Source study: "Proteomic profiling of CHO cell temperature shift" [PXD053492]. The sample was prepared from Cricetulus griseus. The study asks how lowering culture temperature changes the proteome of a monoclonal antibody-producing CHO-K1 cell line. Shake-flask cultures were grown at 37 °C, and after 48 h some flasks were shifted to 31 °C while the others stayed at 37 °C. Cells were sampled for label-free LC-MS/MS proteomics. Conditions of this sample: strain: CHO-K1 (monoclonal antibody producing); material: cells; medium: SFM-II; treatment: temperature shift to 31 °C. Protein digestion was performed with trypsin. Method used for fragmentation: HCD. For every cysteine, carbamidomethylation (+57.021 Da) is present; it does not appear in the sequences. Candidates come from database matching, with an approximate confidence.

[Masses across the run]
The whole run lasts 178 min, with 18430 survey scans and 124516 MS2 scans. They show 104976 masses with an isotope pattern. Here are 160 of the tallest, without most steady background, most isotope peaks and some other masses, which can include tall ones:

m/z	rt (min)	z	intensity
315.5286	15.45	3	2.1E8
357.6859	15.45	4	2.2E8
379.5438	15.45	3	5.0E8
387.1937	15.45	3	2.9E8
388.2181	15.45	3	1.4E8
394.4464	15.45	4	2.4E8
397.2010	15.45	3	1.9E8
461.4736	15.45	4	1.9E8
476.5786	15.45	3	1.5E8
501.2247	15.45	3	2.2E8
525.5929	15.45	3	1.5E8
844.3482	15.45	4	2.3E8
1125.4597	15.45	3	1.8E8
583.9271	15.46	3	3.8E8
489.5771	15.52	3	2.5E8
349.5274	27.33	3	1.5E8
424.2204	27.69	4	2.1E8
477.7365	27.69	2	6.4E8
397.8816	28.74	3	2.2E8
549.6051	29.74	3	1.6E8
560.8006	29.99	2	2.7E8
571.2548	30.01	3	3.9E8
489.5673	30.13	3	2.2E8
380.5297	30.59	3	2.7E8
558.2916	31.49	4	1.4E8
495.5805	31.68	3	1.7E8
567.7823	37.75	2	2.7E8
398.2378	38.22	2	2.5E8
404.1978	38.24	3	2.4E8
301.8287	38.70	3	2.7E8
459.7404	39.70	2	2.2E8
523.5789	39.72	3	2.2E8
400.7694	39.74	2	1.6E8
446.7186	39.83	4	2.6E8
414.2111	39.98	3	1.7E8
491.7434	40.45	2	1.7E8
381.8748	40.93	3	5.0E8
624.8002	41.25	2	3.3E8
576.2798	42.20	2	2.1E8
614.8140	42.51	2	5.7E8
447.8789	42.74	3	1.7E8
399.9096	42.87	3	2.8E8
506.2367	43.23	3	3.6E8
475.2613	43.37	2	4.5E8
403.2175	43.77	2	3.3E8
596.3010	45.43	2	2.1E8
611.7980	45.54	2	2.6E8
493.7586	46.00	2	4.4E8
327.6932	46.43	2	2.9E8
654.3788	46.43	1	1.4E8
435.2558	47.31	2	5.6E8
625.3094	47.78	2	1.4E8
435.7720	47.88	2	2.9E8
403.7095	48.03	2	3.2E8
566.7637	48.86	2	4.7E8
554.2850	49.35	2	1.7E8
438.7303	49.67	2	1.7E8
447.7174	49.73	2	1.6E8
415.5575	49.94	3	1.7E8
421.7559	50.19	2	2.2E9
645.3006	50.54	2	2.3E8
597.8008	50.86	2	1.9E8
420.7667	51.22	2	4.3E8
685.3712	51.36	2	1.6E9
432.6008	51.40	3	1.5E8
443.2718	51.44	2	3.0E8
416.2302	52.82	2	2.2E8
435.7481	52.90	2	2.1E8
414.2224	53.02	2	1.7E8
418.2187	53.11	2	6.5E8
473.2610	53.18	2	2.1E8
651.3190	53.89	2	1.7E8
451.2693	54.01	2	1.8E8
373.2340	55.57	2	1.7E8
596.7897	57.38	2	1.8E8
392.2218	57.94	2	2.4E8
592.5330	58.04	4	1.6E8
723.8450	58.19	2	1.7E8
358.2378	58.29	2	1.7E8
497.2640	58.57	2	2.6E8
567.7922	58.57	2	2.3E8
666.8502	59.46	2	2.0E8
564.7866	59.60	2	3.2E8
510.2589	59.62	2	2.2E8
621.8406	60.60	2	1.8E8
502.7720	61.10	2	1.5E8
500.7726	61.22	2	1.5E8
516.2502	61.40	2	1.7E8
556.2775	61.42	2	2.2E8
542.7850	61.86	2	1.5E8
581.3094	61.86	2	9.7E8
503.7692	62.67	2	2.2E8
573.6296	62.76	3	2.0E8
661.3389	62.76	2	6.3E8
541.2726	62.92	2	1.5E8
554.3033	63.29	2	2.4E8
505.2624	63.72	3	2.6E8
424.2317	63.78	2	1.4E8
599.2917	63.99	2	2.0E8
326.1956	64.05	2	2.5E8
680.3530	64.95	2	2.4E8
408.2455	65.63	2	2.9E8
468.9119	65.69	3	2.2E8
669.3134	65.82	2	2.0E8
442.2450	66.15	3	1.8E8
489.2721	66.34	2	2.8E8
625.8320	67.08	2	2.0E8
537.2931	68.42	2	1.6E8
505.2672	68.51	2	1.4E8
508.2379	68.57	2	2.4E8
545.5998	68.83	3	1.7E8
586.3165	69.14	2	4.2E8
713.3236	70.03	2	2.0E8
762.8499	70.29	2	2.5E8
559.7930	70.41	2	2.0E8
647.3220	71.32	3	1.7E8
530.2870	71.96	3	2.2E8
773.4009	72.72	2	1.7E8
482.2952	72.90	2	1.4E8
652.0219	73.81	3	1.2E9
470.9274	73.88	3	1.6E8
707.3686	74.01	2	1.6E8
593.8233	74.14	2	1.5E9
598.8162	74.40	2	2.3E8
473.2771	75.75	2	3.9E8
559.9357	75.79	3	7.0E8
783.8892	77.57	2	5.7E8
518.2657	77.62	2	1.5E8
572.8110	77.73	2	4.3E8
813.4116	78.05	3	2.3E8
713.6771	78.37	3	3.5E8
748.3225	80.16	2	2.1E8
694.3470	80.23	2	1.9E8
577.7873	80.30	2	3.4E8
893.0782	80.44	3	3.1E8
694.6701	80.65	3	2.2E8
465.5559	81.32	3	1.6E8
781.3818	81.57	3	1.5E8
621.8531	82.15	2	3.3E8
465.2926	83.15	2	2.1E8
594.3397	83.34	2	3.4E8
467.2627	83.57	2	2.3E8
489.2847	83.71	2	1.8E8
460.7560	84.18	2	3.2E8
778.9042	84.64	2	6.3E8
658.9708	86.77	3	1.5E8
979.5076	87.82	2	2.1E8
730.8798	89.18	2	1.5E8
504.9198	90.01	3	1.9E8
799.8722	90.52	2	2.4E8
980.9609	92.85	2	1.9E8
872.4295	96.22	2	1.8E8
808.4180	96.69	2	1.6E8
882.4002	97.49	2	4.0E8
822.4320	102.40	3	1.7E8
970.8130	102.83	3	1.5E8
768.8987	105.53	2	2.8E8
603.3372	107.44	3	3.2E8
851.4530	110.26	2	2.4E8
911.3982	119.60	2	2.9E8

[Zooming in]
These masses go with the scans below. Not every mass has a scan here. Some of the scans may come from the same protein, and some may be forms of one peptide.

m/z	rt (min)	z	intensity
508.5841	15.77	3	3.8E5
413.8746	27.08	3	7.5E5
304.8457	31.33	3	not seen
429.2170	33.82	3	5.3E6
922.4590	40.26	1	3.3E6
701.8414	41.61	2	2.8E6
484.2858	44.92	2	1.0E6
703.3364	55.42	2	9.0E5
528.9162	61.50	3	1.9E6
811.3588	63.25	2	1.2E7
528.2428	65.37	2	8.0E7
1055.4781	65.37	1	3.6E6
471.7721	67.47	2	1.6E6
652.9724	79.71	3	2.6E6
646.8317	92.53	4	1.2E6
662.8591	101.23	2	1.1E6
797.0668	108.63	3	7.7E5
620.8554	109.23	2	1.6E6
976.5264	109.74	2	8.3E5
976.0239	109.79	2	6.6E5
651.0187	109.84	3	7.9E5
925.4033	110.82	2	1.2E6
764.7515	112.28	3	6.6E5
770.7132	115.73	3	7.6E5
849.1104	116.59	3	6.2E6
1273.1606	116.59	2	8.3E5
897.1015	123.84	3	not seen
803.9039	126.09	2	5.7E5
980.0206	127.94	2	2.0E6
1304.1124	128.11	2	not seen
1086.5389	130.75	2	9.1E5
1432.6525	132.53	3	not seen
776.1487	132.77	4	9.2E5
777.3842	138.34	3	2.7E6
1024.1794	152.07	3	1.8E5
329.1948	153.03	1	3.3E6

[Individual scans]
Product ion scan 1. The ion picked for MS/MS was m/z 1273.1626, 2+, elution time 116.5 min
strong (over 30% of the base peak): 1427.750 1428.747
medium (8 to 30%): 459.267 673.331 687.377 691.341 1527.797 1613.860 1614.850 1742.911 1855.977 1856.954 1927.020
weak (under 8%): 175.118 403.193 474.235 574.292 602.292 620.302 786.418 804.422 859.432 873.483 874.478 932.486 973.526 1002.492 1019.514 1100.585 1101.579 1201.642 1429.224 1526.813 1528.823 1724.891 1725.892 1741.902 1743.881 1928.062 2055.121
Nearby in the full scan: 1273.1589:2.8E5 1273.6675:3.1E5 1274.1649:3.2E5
Marked peaks: 1428.747 (y13 13C), 1427.750 (y13), 1614.850 (y15 13C), 459.267 (y4), 1613.860 (y15), 691.341 (b7), 673.331 (b7-H2O), 687.377 (y6), 786.418 (b8-H2O), 1725.892 (y16-NH3 13C), 1101.579 (y10 13C), 1526.813 (y14), 804.422 (b8), 1100.585 (y10), 574.292 (y5), 474.235 (b5-H2O), 1741.902 (y16), 873.483 (y8), 1724.891 (y16-NH3), 602.292 (b6-H2O), 1201.642 (y11), 1019.514 (b10), 620.302 (b6), 1002.492 (b10-NH3), 932.486 (b9), 403.193 (b4-H2O), 175.118 (y1)
First choice: TATFAQALQSVPETQVSVLDNGLR
Reliability: confident, 99%
Protein: Solute carrier family 26 member 6-like protein (H671_4g13293, A0A061I4F6)

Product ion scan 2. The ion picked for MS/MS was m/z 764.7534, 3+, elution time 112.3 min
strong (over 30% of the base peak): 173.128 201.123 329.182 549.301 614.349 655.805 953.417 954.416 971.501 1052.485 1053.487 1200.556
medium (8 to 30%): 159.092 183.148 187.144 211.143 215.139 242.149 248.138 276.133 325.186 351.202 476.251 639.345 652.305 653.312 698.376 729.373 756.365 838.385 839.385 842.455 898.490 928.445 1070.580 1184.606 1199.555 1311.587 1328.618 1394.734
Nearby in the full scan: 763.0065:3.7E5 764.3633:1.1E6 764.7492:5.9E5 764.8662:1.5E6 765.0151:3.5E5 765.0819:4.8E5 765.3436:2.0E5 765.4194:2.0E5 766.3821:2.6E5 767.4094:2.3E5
Marked peaks: -
First choice: unknown

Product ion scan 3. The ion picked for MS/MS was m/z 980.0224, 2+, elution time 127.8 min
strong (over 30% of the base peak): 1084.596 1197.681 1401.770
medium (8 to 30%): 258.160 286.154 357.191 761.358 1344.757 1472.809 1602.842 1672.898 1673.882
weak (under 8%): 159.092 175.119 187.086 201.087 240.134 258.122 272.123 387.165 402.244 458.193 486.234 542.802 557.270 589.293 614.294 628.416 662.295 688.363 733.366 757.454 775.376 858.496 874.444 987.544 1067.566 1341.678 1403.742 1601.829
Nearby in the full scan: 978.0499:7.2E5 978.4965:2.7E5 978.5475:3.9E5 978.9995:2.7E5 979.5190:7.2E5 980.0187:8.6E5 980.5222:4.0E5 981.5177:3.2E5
Marked peaks: 1401.770 (y13), 286.154 (b2), 1472.809 (y14), 1672.898 (y16), 258.160 (a2), 1344.757 (y12), 486.234 (b4), 272.123 (internal EAA), 614.294 (b6), 175.119 (y1), 557.270 (b5)
First choice: REEAAGALTPVCVLTKSR at M+1
Reliability: tentative, 40%
Protein: Putative N-acetyltransferase CML6 (I79_018268, G3I491), if the peptide is right

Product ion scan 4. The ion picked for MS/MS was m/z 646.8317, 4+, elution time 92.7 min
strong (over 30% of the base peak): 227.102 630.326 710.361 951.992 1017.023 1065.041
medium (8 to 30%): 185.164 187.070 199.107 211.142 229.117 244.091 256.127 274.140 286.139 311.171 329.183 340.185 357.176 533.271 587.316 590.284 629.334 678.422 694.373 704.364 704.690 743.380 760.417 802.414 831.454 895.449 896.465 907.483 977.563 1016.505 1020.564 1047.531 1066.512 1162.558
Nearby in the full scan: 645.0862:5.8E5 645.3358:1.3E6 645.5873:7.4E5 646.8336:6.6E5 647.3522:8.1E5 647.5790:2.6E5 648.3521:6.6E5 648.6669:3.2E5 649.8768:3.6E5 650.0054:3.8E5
Marked peaks: 710.361 (y19+++), 951.992 (y17++), 1065.041 (y19++), 1016.505 (y18++), 895.449 (y16++), 244.091 (b3), 329.183 (a4), 357.176 (b4), 802.414 (y15++), 743.380 (y20+++), 286.139 (internal DGI), 187.070 (b2), 694.373 (y13++), 340.185 (internal PEI)
First choice: ADGIVPEIWTDGPKDTSVEDALKK
Reliability: fairly confident, 90%
Protein: Large ribosomal subunit protein uL24m (Mrpl24, G3HG71)
Looks chimeric with: SSVLFLNSLDAK/2 at m/z 647.35, with 274.140 (b3), 760.417 (y7), 907.483 (y8), 1020.564 (y9)

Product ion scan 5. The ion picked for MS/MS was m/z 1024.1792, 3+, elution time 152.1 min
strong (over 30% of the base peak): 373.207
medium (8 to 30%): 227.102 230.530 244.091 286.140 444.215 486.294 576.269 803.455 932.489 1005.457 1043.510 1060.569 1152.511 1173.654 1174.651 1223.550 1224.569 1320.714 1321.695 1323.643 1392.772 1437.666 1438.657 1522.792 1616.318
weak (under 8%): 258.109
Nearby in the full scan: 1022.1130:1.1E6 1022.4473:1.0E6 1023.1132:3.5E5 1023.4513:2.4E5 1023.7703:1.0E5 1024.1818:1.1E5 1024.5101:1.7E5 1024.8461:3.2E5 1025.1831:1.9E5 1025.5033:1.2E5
Marked peaks: 373.207 (y3), 486.294 (y4), 1438.657 (b13 13C), 1223.550 (b11), 227.102 (internal PE), 1060.569 (y9), 1437.666 (b13), 803.455 (y7), 1005.457 (b9), 1320.714 (y11), 444.215 (b4), 286.140 (internal AVD), 1152.511 (b10), 1173.654 (y10), 244.091 (internal DQ), 258.109 (internal QE)
First choice: VTDQLGEDFFAVDLEAFLQEFGLLPEK
Reliability: fairly confident, 90%
Protein: Phosducin-like (Pdcl, G3HLG7)

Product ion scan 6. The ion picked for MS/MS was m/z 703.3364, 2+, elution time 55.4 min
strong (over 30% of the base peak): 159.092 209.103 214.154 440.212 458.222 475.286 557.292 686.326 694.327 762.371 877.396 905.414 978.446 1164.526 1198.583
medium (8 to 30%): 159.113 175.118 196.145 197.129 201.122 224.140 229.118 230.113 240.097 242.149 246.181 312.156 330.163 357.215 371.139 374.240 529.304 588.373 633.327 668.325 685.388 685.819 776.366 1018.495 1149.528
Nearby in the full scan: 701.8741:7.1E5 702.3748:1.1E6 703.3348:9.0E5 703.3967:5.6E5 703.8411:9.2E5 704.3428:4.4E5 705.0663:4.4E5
Marked peaks: 694.327 (p-H2O++), 1164.526 (y10), 214.154 (a2), 978.446 (y9), 877.396 (y8), 159.092 (imm(W)), 762.371 (y7), 175.118 (y1), 633.327 (y6), 242.149 (b2), 224.140 (b2-H2O)
First choice: QIWTDEGSVSQR
Reliability: confident, 99%
Protein: Aminopeptidase (Erap1, A0A9J7FHF3)
Looks chimeric with: QQMLENQMEVR/2 at m/z 703.33, with 776.366 (y6), 905.414 (y7), 1018.495 (y8), 1149.528 (y9)

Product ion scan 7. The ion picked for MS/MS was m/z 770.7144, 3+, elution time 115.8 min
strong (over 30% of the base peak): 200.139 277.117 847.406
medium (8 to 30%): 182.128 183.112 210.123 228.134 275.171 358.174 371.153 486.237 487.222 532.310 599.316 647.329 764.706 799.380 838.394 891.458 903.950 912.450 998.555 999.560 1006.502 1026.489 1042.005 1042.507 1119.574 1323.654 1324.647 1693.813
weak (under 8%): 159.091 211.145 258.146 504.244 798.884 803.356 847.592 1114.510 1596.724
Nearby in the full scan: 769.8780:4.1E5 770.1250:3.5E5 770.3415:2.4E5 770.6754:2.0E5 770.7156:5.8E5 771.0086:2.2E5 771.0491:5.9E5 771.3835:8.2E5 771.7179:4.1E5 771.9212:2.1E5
Marked peaks: 847.406 (y15++), 277.117 (internal FE), 200.139 (a2), 358.174 (b3-NH3), 599.316 (b5-H2O), 1006.502 (y8), 228.134 (b2), 1042.507 (y18++ 13C), 486.237 (b4-H2O), 1119.574 (y9), 903.950 (y16++), 891.458 (y7), 487.222 (b4-NH3), 532.310 (y4), 1693.813 (y15), 764.706 (p-H2O+++), 275.171 (y2), 210.123 (b2-H2O), 799.380 (y14++ 13C), 1324.647 (y11 13C), 1026.489 (b10-H2O), 1042.005 (y18++), 371.153 (internal PSGE), 838.394 (y15-H2O++), 647.329 (y5), 1323.654 (y11), 258.146 (y2-NH3), 798.884 (y14++), 504.244 (b4), 211.145 (internal IP)
First choice: QVFEIPSGEGFLDMIDKEQK
Reliability: confident, 99%
Protein: Phosducin-like (Pdcl, G3HLG7)

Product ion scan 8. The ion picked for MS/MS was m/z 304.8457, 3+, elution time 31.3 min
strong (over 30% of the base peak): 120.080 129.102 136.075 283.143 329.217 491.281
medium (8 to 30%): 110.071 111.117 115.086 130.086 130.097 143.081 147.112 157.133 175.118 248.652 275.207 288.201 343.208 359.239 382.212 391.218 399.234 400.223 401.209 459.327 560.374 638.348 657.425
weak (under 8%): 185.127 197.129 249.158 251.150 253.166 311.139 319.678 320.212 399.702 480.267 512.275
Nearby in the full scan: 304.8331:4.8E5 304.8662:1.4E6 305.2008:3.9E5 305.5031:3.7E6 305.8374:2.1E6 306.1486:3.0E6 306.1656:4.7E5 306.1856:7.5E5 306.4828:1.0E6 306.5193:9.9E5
Marked peaks: 391.218 (y6-H2O++), 400.223 (y6++), 288.201 (y2), 175.118 (y1), 399.234 (b3), 382.212 (b3-NH3), 253.166 (b2-NH3)
First choice: IREPELR
Reliability: fairly confident, 95%
Also possible: LREPELR [doubtful, 5%]
The I/L forms fit the peaks equally well.
Protein: L-fucose kinase (Fcsk, A0A8C2QQ86)

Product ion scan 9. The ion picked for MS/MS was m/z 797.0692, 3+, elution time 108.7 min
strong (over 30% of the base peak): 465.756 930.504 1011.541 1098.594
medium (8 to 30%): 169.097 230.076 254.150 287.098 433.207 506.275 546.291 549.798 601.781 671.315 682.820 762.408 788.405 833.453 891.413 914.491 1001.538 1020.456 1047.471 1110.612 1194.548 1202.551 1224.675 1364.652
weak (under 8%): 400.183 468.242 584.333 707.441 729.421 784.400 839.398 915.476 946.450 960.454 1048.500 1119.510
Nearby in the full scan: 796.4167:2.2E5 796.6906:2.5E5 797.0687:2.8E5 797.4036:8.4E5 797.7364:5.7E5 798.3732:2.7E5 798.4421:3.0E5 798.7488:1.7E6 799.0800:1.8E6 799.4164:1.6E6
Marked peaks: 930.504 (y8), 1098.594 (y10), 465.756 (y8++), 1020.456 (b9), 169.097 (internal AP), 762.408 (y6), 433.207 (b4), 549.798 (y10++), 546.291 (b5), 671.315 (internal PATCQI), 1001.538 (y9), 1202.551 (b11-H2O), 833.453 (y7), 891.413 (b8), 1119.510 (b10)
First choice: LGFDISEEEVTAPAPATCQILK
Reliability: fairly confident, 90%
Protein: Phospholysine phosphohistidine inorganic pyrophosphate phosphatase (Lhpp, A0A8C2MTG4)

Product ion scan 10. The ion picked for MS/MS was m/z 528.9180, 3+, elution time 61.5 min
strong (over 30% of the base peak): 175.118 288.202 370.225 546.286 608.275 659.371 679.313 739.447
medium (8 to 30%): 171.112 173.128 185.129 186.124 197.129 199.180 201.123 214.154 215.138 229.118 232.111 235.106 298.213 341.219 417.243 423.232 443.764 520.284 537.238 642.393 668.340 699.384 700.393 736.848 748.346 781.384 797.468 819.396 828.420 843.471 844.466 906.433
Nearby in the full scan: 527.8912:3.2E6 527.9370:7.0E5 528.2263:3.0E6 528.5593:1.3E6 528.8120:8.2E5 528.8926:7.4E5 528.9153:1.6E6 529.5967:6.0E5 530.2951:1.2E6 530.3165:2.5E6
Marked peaks: 546.286 (y4), 659.371 (y5), 175.118 (y1), 608.275 (b6), 679.313 (b7), 288.202 (y2), 819.396 (y6), 417.243 (y3), 537.238 (b5), 171.112 (internal VA), 906.433 (y7)
First choice: DQHGVAASCLEELR
Reliability: confident, 99%
Protein: DNA fragmentation factor subunit alpha (Dffa, A0A8C2MJP3)

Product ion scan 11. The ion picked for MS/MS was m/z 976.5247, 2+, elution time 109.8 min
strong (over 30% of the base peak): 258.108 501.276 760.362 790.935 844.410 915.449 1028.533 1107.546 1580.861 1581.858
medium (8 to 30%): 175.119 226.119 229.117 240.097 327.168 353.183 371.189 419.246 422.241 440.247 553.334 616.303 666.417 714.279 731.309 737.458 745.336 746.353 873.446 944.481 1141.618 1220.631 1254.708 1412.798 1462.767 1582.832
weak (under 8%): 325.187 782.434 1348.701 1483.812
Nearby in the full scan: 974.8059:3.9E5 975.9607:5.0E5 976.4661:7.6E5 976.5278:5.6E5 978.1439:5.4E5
Marked peaks: 501.276 (y4), 1581.858 (y15 13C), 1580.861 (y15), 258.108 (b2), 915.449 (y8), 790.935 (y15++), 1028.533 (y9), 844.410 (y7), 240.097 (b2-H2O), 745.336 (y6), 1141.618 (y10), 553.334 (internal PAGTLL), 229.117 (internal VE), 1254.708 (y11), 616.303 (y5), 175.119 (y1), 327.168 (internal PQT), 440.247 (internal PAGTL), 226.119 (internal PQ), 353.183 (b3-H2O), 371.189 (b3), 1483.812 (y14)
First choice: EQIPAGTLLLAVEDPQTR at M+1
Reliability: confident, 99%
Protein: L-fucose kinase (Fcsk, A0A8C2QQ86)

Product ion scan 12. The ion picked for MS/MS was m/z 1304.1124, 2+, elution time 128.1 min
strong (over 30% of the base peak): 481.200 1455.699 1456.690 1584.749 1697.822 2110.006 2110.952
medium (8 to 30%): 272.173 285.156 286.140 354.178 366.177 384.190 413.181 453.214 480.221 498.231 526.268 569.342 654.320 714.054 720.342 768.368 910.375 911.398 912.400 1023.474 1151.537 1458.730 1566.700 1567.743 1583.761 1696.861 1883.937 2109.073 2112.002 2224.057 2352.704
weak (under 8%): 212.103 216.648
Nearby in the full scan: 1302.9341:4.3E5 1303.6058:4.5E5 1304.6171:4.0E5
Marked peaks: 2110.006 (y17), 1455.699 (y12), 1584.749 (y13), 481.200 (b6-NH3), 1697.822 (y14), 1883.937 (y15), 1567.743 (y13-NH3), 413.181 (internal PEW), 384.190 (b5), 1566.700 (y13-H2O), 286.140 (internal GDL), 526.268 (internal PEWI), 2224.057 (y18), 498.231 (b6), 366.177 (b5-H2O), 354.178 (internal PAAN), 480.221 (b6-H2O), 1023.474 (b10), 212.103 (internal NP)
First choice: SGPAANPEWIQ[Deamidated]PFSYLECGDLVR
Reliability: doubtful, 25%
Protein: L-fucose kinase (Fcsk, A0A8C2QQ86), if the peptide is right

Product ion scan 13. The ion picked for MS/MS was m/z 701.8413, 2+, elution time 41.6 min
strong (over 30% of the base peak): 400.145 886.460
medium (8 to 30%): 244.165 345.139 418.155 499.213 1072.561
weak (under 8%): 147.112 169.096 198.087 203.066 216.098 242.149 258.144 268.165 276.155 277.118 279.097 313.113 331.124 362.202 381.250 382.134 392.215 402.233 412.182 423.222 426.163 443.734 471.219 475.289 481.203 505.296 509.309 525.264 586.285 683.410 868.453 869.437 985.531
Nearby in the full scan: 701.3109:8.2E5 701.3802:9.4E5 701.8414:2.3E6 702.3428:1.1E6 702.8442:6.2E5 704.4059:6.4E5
Marked peaks: 886.460 (y8), 400.145 (b4-H2O), 499.213 (b5-H2O), 418.155 (b4), 1072.561 (y10), 268.165 (internal VPA), 362.202 (y3), 198.087 (internal SQ-H2O), 985.531 (y9), 313.113 (b3-H2O), 412.182 (internal PANE), 216.098 (internal SQ), 525.264 (internal PANEI), 147.112 (y1), 331.124 (b3), 258.144 (y2-NH3), 869.437 (y8-NH3), 443.734 (y8++), 169.096 (internal PA), 868.453 (y8-H2O), 475.289 (y4), 203.066 (b2)
First choice: DSQSVPANEISQK
Reliability: confident, 99%
Protein: Small ribosomal subunit protein mS31 (Mrps31, A0A061IIF5)

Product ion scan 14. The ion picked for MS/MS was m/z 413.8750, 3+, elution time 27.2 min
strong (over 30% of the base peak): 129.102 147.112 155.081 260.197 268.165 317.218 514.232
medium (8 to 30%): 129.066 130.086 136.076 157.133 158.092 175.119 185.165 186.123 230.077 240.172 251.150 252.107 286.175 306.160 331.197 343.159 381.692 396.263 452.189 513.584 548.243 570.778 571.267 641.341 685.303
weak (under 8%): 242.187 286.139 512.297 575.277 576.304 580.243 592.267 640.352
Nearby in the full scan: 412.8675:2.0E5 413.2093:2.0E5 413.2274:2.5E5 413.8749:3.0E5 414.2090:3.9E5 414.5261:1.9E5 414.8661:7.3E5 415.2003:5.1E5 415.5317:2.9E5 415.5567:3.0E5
Marked peaks: 129.102 (y1-H2O), 147.112 (y1), 514.232 (y9++), 185.165 (a2), 685.303 (y6), 548.243 (y5), 570.778 (y10++), 343.159 (y6++), 130.086 (y1-NH3), 331.197 (y3)
First choice: VIDNIHGCPSK
Reliability: confident, 99%
Protein: FAST kinase domain-containing protein 2 (Fastkd2, G3HDK4)

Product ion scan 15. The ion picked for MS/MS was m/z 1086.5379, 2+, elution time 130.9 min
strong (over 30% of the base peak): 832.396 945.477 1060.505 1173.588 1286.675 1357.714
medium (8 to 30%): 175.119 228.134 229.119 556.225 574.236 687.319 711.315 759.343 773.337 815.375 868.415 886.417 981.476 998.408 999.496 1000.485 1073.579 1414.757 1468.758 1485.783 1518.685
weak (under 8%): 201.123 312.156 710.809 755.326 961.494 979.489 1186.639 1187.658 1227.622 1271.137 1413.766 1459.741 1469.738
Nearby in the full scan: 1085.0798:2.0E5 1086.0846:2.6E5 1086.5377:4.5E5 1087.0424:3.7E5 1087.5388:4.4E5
Marked peaks: 832.396 (y7), 1173.588 (y10), 1060.505 (y9), 1286.675 (y11), 1357.714 (y12), 945.477 (y8), 886.417 (b8), 1485.783 (y13), 999.496 (b9), 574.236 (b5), 868.415 (b8-H2O), 815.375 (b7), 556.225 (b5-H2O), 1468.758 (y13-NH3), 175.119 (y1), 229.119 (internal DL), 687.319 (b6), 981.476 (b9-H2O), 201.123 (b2), 312.156 (b3-H2O), 1227.622 (b11)
First choice: LSEEDLQALIDIPCSELAR
Reliability: confident, 99%
Protein: DNA fragmentation factor subunit alpha (Dffa, A0A8C2MJP3)

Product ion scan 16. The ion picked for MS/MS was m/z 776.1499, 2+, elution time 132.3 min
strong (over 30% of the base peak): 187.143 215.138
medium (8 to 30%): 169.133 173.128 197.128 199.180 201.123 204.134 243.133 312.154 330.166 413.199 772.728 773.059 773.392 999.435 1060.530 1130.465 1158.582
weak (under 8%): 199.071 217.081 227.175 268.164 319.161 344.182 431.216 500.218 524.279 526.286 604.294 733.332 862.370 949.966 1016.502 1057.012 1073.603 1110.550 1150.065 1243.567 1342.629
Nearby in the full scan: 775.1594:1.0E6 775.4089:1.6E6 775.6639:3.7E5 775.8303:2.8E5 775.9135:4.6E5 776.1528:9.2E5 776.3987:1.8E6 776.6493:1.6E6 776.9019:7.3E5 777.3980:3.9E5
Marked peaks: -
First choice: no reliable match
Several fragments fit a peptide of similar m/z: TIESILEPVAQQISHLVIMHEEGEVDGK/4 at m/z 776.15, with 204.134 (y2), 215.138 (b2), 319.161 (y3), 344.182 (b3), 431.216 (b4), 604.294 (y6), 733.332 (y7), 999.435 (y9), 1243.567 (y11), 1342.629 (y12)

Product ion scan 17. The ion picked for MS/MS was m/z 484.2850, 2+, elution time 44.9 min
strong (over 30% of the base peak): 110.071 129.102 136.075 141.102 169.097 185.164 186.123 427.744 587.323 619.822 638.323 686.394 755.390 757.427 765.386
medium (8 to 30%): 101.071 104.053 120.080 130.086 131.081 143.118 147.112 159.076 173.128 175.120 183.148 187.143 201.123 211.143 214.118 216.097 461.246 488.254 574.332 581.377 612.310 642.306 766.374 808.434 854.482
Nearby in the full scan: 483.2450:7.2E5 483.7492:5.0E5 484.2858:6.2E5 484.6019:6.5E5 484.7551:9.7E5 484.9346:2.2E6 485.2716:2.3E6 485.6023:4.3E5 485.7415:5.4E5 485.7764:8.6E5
Marked peaks: 427.744 (y8++), 757.427 (y7), 587.323 (y5), 686.394 (y6), 175.120 (y1), 854.482 (y8), 488.254 (y4), 183.148 (a2), 101.071 (imm(Q)), 211.143 (b2)
First choice: LPAVVQNAR
Reliability: confident, 99%
Protein: L-fucose kinase (Fcsk, A0A8C2QQ86)

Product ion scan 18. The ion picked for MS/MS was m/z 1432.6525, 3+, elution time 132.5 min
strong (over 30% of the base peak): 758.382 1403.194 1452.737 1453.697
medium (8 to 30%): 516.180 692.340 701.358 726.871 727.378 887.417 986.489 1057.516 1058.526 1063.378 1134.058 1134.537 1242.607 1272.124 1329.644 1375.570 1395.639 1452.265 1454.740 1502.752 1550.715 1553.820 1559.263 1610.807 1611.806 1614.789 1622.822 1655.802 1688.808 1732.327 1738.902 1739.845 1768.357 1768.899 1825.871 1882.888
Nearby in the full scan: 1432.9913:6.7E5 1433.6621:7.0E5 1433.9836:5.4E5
Marked peaks: 1452.737 (y14), 758.382 (y7), 887.417 (y8), 1611.806 (y16 13C), 1610.807 (y16), 986.489 (y9), 1058.526 (y10 13C), 727.378 (y14++ 13C), 1242.607 (y12), 1057.516 (y10), 726.871 (y14++), 701.358 (y6), 1622.822 (y30++), 1738.902 (y17), 516.180 (b4-H2O), 1553.820 (y15)
First choice: EM[Oxidation]QENDASMQNVVFDYLHATAFQGTPLGQAVEGPSENVR
Reliability: tentative, 45%
Also possible: EMQENDASM[Oxidation]QNVVFDYLHATAFQGTPLGQAVEGPSENVR [tentative, 45%]
The doubt is over which residue is modified.
Protein: Solute carrier family 26 member 6-like protein (H671_4g13293, A0A061I4F6)

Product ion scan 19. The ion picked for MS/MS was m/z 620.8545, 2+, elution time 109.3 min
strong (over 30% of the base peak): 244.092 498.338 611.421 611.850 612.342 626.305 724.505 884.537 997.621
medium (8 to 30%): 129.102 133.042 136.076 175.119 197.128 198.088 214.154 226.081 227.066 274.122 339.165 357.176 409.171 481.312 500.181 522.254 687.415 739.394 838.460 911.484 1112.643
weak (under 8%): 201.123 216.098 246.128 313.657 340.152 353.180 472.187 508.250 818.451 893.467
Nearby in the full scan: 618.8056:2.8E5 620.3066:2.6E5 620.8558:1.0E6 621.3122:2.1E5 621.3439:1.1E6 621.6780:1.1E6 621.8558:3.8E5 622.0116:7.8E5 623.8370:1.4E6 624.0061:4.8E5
Marked peaks: 498.338 (y4), 611.850 (p-H2O++), 611.421 (y5), 884.537 (y7), 724.505 (y6), 244.092 (b2), 612.342 (p-NH3++), 997.621 (y8), 133.042 (imm(C(cam))), 357.176 (b3), 175.119 (y1), 500.181 (b4-NH3), 226.081 (b2-H2O), 1112.643 (y9), 274.122 (internal LC), 227.066 (b2-NH3), 481.312 (y4-NH3), 339.165 (b3-H2O), 340.152 (b3-NH3), 216.098 (a2), 246.128 (internal LC-CO)
First choice: QDLCLLPLIR
Reliability: confident, 99%
Protein: L-fucose kinase (Fcsk, A0A8C2QQ86)
Looks chimeric with: QIQELVEAIVLPMNHK/3 at m/z 621.34, with 626.305 (y5), 739.394 (y6), 838.460 (y7), 911.484 (b8)

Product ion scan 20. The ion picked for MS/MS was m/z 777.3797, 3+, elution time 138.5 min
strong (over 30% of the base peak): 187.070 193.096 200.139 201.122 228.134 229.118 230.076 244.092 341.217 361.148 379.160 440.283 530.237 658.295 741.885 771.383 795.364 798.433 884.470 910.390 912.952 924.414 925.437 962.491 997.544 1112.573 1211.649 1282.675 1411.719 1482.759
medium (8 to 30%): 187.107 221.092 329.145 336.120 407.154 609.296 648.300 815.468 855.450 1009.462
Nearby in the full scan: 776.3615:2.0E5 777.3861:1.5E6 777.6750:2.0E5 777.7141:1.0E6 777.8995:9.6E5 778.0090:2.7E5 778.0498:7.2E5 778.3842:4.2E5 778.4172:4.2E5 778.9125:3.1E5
Marked peaks: 228.134 (internal NL), 1112.573 (y9), 200.139 (internal NL-CO), 912.952 (y16++), 379.160 (a4), 771.383 (y6), 1482.759 (y13), 201.122 (internal DL-CO), 187.070 (b2), 1282.675 (y11), 1211.649 (y10), 1411.719 (y12), 244.092 (b3), 193.096 (internal GY-CO), 962.491 (y17++), 530.237 (y4), 230.076 (internal DN), 884.470 (y7), 741.885 (y13++), 798.433 (y14++), 229.118 (internal DL), 658.295 (y5), 997.544 (y8), 407.154 (b4), 221.092 (internal GY), 855.450 (y15++), 329.145 (internal VDN), 336.120 (internal DGY)
First choice: ADGYVDNLAEAVDLLLQHMDK
Reliability: confident, 99%
Protein: Phospholysine phosphohistidine inorganic pyrophosphate phosphatase (Lhpp, A0A8C2MTG4)

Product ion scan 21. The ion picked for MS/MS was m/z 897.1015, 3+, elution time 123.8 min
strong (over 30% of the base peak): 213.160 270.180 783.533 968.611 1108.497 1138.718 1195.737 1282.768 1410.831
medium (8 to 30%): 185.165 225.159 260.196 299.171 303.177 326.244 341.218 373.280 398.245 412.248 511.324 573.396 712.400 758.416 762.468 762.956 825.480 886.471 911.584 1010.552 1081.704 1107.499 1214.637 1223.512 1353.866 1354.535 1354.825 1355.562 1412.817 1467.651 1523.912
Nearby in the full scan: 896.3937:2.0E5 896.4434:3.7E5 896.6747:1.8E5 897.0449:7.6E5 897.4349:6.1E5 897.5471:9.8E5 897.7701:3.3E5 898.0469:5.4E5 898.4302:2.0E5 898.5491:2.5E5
Marked peaks: 303.177 (y2), 886.471 (y7), 1214.637 (y10), 758.416 (y6)
First choice: ELCQSCATVQGLQNTLQQVLDQR
Reliability: tentative, 60%
Protein: DNA fragmentation factor subunit alpha (Dffa, A0A8C2MJP3), if the peptide is right
Looks chimeric with: VAVLGASGGIGQPLSLLLK/2 at m/z 897.05, with 260.196 (y2), 270.180 (b3), 373.280 (y3), 511.324 (b6), 573.396 (y5), 712.400 (b9), 783.533 (y7), 825.480 (b10), 968.611 (y9), 1081.704 (y10), 1138.718 (y11), 1195.737 (y12), 1282.768 (y13), 1410.831 (y15), 1523.912 (y16)

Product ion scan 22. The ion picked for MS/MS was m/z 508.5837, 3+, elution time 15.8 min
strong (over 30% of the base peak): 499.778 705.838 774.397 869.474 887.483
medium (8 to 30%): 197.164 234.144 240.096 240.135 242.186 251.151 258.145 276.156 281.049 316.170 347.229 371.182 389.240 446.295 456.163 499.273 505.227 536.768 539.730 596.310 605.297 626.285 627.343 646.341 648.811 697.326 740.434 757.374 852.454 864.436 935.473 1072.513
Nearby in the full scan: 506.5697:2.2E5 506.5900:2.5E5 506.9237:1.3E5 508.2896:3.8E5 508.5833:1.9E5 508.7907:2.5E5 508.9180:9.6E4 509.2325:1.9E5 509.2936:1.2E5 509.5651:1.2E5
Marked peaks: 705.838 (y13++), 536.768 (y10++), 864.436 (y8), 935.473 (y9), 648.811 (y12++), 697.326 (y13-NH3++), 1072.513 (y10), 539.730 (b10++), 234.144 (y2), 605.297 (y11++), 347.229 (y3), 446.295 (y4)
First choice: INSHHASSEDVLSK
Reliability: confident, 99%
Protein: FAST kinase domain-containing protein 2 (Fastkd2, G3HDK4)
Looks chimeric with: KLQEQLEK/2 at m/z 508.29, with 242.186 (b2), 276.156 (y2), 389.240 (y3), 627.343 (b5), 646.341 (y5), 740.434 (b6), 774.397 (y6), 869.474 (b7), 887.483 (y7)

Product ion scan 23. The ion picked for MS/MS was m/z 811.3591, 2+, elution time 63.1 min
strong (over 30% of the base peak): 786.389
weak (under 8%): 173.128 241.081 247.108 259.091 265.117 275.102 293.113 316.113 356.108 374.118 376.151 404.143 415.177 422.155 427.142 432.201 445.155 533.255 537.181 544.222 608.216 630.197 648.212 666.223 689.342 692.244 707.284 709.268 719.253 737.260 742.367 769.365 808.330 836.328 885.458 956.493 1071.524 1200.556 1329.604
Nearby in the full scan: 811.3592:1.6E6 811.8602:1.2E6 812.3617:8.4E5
Marked peaks: 786.389 (y7), 885.458 (y8), 737.260 (b6), 648.212 (b5-H2O), 956.493 (y9), 1071.524 (y10), 265.117 (a2), 432.201 (y3), 1200.556 (y11), 293.113 (b2), 422.155 (b3), 275.102 (b2-H2O), 404.143 (b3-H2O), 719.253 (b6-H2O), 259.091 (internal EE), 356.108 (internal EED-H2O), 415.177 (y3-NH3), 1329.604 (y12), 445.155 (internal EEDA), 374.118 (internal EED), 836.328 (b7), 241.081 (internal EE-H2O), 316.113 (internal EDA), 537.181 (internal YEED), 689.342 (y6), 769.365 (y7-NH3), 666.223 (b5), 709.268 (a6), 808.330 (a7)
First choice: EYEEDAVPGVTPCR
Reliability: confident, 99%
Protein: Solute carrier family 26 member 6-like protein (H671_4g13293, A0A061I4F6)

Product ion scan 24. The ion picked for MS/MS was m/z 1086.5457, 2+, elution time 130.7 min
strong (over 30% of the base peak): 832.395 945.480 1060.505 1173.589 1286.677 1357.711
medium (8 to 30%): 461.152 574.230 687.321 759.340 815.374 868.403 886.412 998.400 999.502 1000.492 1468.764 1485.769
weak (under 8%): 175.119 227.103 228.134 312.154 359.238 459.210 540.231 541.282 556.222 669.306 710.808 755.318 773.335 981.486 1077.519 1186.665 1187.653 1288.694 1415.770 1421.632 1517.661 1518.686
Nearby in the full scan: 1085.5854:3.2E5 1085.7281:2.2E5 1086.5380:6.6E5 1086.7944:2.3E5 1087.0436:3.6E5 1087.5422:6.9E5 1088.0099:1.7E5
The same precursor as scan 15 and at about the same time. Recurring here: scan 15's y1, y7, y8, y9, y10, y11, y12 and y13.
Marked peaks: 832.395 (y7), 1060.505 (y9), 1173.589 (y10), 1286.677 (y11), 1357.711 (y12), 945.480 (y8), 1485.769 (y13), 886.412 (b8), 574.230 (b5), 815.374 (b7), 999.502 (b9), 868.403 (b8-H2O), 461.152 (internal SEED), 687.321 (b6), 175.119 (y1), 312.154 (b3-H2O), 556.222 (b5-H2O), 669.306 (b6-H2O), 981.486 (b9-H2O), 459.210 (b4), 359.238 (y3)
First choice: LSEEDLQALIDIPCSELAR
Reliability: confident, 99%
Protein: DNA fragmentation factor subunit alpha (Dffa, A0A8C2MJP3)

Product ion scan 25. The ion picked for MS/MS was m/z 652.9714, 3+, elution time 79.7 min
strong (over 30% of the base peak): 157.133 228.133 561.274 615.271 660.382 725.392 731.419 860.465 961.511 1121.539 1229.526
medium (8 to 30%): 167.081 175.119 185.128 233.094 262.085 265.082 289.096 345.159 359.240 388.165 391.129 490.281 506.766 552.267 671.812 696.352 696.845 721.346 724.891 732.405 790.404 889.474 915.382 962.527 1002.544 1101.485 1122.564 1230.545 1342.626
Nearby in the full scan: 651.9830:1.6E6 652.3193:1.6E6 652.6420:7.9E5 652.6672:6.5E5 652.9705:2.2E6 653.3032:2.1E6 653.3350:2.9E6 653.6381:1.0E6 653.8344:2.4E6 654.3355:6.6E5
Marked peaks: 1229.526 (y11), 615.271 (y11++), 228.133 (b2), 671.812 (y12++), 388.165 (b3), 915.382 (y7), 1101.485 (y9), 1342.626 (y12), 721.346 (y13++)
First choice: LNCQVIGASVDSHFCHL
Reliability: fairly confident, 90%
Protein: Peroxiredoxin-1 (PRDX1, Q9JKY1)

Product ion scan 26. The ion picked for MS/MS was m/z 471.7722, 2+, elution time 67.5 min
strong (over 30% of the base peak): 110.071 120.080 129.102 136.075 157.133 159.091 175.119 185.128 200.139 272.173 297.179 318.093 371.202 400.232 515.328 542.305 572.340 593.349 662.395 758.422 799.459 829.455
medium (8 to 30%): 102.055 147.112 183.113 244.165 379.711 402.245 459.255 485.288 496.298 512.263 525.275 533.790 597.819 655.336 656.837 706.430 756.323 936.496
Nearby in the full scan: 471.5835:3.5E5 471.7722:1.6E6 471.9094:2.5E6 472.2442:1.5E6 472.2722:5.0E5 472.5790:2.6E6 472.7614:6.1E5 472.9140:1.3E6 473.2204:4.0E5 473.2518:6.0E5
Marked peaks: 758.422 (y6), 157.133 (a2), 159.091 (imm(W)), 572.340 (y5), 129.102 (y1-H2O), 371.202 (b3), 185.128 (b2), 829.455 (y7), 147.112 (y1), 244.165 (y2), 459.255 (y4), 379.711 (y6++)
First choice: LAWINTPK
Reliability: confident, 99%
Protein: Peroxiredoxin-1 (PRDX1, Q9JKY1)

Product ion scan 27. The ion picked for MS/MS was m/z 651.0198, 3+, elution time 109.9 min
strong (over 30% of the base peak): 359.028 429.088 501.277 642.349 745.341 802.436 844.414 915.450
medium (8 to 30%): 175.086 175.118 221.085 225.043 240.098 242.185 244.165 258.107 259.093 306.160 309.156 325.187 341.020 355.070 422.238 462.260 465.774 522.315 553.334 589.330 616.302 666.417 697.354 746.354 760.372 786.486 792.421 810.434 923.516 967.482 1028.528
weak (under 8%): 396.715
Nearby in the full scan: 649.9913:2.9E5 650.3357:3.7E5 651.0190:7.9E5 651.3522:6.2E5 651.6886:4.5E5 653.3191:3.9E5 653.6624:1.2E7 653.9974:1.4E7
Marked peaks: 501.277 (y4), 915.450 (y8), 844.414 (y7), 745.341 (y6), 810.434 (b8), 1028.528 (y9), 258.107 (b2), 240.098 (b2-H2O), 616.302 (y5), 923.516 (b9), 697.354 (b7), 553.334 (internal PAGTLL), 792.421 (b8-H2O), 175.118 (y1)
First choice: EQIPAGTLLLAVEDPQTR
Reliability: confident, 99%
Protein: L-fucose kinase (Fcsk, A0A8C2QQ86)

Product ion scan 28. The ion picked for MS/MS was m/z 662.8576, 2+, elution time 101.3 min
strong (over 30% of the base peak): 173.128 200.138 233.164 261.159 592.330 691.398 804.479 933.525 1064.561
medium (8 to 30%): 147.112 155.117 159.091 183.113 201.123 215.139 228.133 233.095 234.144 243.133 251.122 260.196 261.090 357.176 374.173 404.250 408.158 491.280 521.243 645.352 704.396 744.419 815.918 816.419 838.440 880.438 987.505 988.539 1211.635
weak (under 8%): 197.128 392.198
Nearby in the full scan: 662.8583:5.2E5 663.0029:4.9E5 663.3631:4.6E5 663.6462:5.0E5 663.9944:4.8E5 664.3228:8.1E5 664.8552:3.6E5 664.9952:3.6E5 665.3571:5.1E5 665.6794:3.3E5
Marked peaks: 233.164 (a2), 261.159 (b2), 1064.561 (y10), 592.330 (y6), 804.479 (y8), 933.525 (y9), 691.398 (y7), 173.128 (internal VT-CO), 147.112 (y1), 1211.635 (y11), 261.090 (internal ME), 201.123 (internal VT), 491.280 (y5), 215.139 (internal EL-CO), 521.243 (b4), 374.173 (internal MEL), 183.113 (internal VT-H2O), 243.133 (internal EL), 404.250 (y4), 233.095 (internal ME-CO), 408.158 (internal FME), 234.144 (y2), 392.198 (b3)
First choice: IFMELVTSGLSK
Reliability: confident, 99%
Protein: Small ribosomal subunit protein mS31 (Mrps31, A0A061IIF5)

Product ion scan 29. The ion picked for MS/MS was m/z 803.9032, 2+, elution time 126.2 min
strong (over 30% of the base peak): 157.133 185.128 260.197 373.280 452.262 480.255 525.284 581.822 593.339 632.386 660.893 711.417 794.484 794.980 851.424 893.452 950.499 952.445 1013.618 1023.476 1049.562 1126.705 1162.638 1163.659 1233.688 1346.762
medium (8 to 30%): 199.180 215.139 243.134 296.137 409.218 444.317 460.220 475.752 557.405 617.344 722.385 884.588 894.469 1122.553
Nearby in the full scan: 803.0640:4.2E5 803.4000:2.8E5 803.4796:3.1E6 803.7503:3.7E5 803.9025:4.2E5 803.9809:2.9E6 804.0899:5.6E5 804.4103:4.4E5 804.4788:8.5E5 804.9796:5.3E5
Marked peaks: 952.445 (y7), 1023.476 (y8), 215.139 (a2), 243.134 (b2)
First choice: ELLDLAMQNAWFR
Reliability: fairly confident, 90%
Protein: ATP-dependent RNA helicase DDX42 (Ddx42, G3HCV0)
Looks chimeric with: ALTGHLEEVVLALLK/2 at m/z 803.48, with 185.128 (b2), 260.197 (y2), 373.280 (y3), 444.317 (y4), 480.255 (b5), 557.405 (y5), 593.339 (b6), 722.385 (b7), 851.424 (b8), 950.499 (b9), 1013.618 (y9), 1049.562 (b10), 1126.705 (y10), 1233.688 (b12), 1346.762 (b13)

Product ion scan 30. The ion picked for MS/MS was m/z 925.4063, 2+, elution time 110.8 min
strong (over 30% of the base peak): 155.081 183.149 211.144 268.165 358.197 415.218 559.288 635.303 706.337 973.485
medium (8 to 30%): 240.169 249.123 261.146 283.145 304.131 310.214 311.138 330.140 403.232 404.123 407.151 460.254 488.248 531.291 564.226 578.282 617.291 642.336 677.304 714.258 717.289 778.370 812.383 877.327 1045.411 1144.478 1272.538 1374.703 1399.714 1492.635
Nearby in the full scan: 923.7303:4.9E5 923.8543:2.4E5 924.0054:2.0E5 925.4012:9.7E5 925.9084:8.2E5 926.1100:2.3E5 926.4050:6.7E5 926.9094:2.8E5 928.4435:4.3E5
Marked peaks: 415.218 (y4), 358.197 (y3), 183.149 (internal PI-CO), 706.337 (y7), 268.165 (internal PAV), 211.144 (internal PI), 635.303 (y6), 155.081 (internal GP), 973.485 (y10), 559.288 (internal PAVAGY), 283.145 (a2), 877.327 (b6), 578.282 (y5), 311.138 (b2), 1272.538 (b11), 1144.478 (b9), 717.289 (b5), 1045.411 (b8), 261.146 (y2), 1492.635 (b13), 617.291 (y6-H2O), 404.123 (internal DQC)
First choice: YFYDQCPAVAGYGPIE
Reliability: confident, 99%
Protein: Solute carrier family 26 member 6-like protein (H671_4g13293, A0A061I4F6)

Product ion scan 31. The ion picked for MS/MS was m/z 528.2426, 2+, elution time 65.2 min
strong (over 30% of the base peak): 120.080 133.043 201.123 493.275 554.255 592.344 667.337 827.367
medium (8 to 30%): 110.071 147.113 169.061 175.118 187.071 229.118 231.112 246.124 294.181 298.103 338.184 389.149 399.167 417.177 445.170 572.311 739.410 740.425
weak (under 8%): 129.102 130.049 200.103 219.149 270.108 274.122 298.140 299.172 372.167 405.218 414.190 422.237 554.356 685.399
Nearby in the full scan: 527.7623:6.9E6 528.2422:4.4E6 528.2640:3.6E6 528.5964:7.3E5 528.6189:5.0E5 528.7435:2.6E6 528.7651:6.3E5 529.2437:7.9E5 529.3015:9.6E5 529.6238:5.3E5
Marked peaks: 201.123 (a2), 827.367 (y6), 554.255 (y4), 667.337 (y5), 133.043 (imm(C(cam))), 246.124 (internal IC-CO), 338.184 (y2), 389.149 (b3), 229.118 (b2), 175.118 (y1), 414.190 (y6++), 274.122 (internal IC)
First choice: DICLSEYR
Reliability: confident, 99%
Protein: Peroxiredoxin-1 (PRDX1, Q9JKY1)
Looks chimeric with: EGEFVAQFK/2 at m/z 527.76, with 147.113 (y1), 187.071 (b2), 294.181 (y2), 422.237 (y3), 493.275 (y4), 592.344 (y5), 739.410 (y6)

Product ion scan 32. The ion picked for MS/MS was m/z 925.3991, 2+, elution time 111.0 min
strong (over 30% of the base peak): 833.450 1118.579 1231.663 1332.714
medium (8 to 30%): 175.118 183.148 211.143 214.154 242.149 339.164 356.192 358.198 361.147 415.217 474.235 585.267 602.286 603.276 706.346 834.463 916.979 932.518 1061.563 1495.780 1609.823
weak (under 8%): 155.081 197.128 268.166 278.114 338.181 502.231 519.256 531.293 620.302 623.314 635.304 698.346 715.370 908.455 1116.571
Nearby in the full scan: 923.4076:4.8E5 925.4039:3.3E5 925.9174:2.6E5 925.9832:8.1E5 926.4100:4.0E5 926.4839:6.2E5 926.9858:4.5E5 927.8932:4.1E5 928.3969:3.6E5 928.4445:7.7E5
Same precursor as scan 30 and at about the same time. Shared peaks include scan 30's y3, y4, y6 and y7.
Marked peaks: 358.198 (y3), 415.217 (y4), 706.346 (y7), 635.304 (y6)
First choice: YFYDQCPAVAGYGPIE
Reliability: leaning, 80%
Protein: Solute carrier family 26 member 6-like protein (H671_4g13293, A0A061I4F6), if the peptide is right

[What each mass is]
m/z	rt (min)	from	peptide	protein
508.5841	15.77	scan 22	INSHHASSEDVLSK	Fastkd2
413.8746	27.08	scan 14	VIDNIHGCPSK	Fastkd2
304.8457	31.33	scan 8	IREPELR	Fcsk
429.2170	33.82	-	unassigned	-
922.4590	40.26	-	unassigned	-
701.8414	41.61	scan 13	DSQSVPANEISQK	Mrps31
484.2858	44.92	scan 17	LPAVVQNAR	Fcsk
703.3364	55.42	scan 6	QIWTDEGSVSQR	Erap1
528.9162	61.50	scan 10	DQHGVAASCLEELR	Dffa
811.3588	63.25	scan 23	EYEEDAVPGVTPCR	Solute carrier family 26 member 6-like protein (A0A061I4F6)
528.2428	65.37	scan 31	DICLSEYR	PRDX1
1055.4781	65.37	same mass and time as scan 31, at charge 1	DICLSEYR	PRDX1
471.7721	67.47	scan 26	LAWINTPK	PRDX1
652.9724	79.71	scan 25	LNCQVIGASVDSHFCHL	PRDX1
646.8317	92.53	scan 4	ADGIVPEIWTDGPKDTSVEDALKK	Mrpl24
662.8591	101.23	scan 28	IFMELVTSGLSK	Mrps31
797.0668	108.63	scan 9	LGFDISEEEVTAPAPATCQILK	Lhpp
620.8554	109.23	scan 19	QDLCLLPLIR	Fcsk
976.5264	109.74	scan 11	EQIPAGTLLLAVEDPQTR at M+1	Fcsk
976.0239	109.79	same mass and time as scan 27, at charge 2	EQIPAGTLLLAVEDPQTR	Fcsk
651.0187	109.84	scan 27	EQIPAGTLLLAVEDPQTR	Fcsk
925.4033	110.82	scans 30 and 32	YFYDQCPAVAGYGPIE	Solute carrier family 26 member 6-like protein (A0A061I4F6)
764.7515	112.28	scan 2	unassigned	-
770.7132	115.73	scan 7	QVFEIPSGEGFLDMIDKEQK	Pdcl
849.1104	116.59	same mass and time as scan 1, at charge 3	TATFAQALQSVPETQVSVLDNGLR	Solute carrier family 26 member 6-like protein (A0A061I4F6)
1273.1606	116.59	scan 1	TATFAQALQSVPETQVSVLDNGLR	Solute carrier family 26 member 6-like protein (A0A061I4F6)
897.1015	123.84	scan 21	ELCQSCATVQGLQNTLQQVLDQR (uncertain)	Dffa, if the peptide is right
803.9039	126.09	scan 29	ELLDLAMQNAWFR	Ddx42
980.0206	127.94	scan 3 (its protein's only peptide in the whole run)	REEAAGALTPVCVLTKSR at M+1 (only a guess)	Putative N-acetyltransferase CML6 (G3I491), if the peptide is right (rests on one peptide)
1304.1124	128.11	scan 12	SGPAANPEWIQ[Deamidated]PFSYLECGDLVR (only a guess)	Fcsk, if the peptide is right
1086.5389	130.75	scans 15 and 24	LSEEDLQALIDIPCSELAR	Dffa
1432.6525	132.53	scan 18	EM[Oxidation]QENDASMQNVVFDYLHATAFQGTPLGQAVEGPSENVR (site uncertain)	Solute carrier family 26 member 6-like protein (A0A061I4F6)
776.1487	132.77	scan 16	unassigned	-
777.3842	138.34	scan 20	ADGYVDNLAEAVDLLLQHMDK	Lhpp
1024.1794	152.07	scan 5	VTDQLGEDFFAVDLEAFLQEFGLLPEK	Pdcl
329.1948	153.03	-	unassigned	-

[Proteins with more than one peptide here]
- Scans 1, 18, 23 and 30: 4 peptides of Solute carrier family 26 member 6-like protein (H671_4g13293, A0A061I4F6). These scans cover residues 916-939, 1023-1061, 1108-1121 and 1300-1315 of its 1332 residues. Scan 32 may belong here too.
- Scans 5 and 7: 2 peptides of Phosducin-like (Pdcl, G3HLG7). These scans cover residues 160-179 and 251-277 of its 301 residues.
- Scans 8, 11, 17, 19 and 27: 4 peptides of L-fucose kinase (Fcsk, A0A8C2QQ86). These scans cover residues 36-53, 566-575, 755-761 and 953-961 of its 1090 residues. Scan 12 may belong here too.
- Scans 9 and 20: 2 peptides of Phospholysine phosphohistidine inorganic pyrophosphate phosphatase (Lhpp, A0A8C2MTG4). These scans cover residues 71-92 and 250-270 of its 270 residues.
- Scans 10, 15 and 24: 2 peptides of DNA fragmentation factor subunit alpha (Dffa, A0A8C2MJP3). These scans cover residues 30-43 and 141-159 of its 331 residues. Scan 21 may belong here too.
- Scans 13 and 28: 2 peptides of Small ribosomal subunit protein mS31 (Mrps31, A0A061IIF5). These scans cover residues 62-74 and 341-352 of its 387 residues.
- Scans 14 and 22: 2 peptides of FAST kinase domain-containing protein 2 (Fastkd2, G3HDK4). These scans cover residues 118-131 and 354-364 of its 688 residues.
- Scans 25, 26 and 31: 3 peptides of Peroxiredoxin-1 (PRDX1, Q9JKY1). These scans cover residues 28-35 and 69-92 of its 199 residues.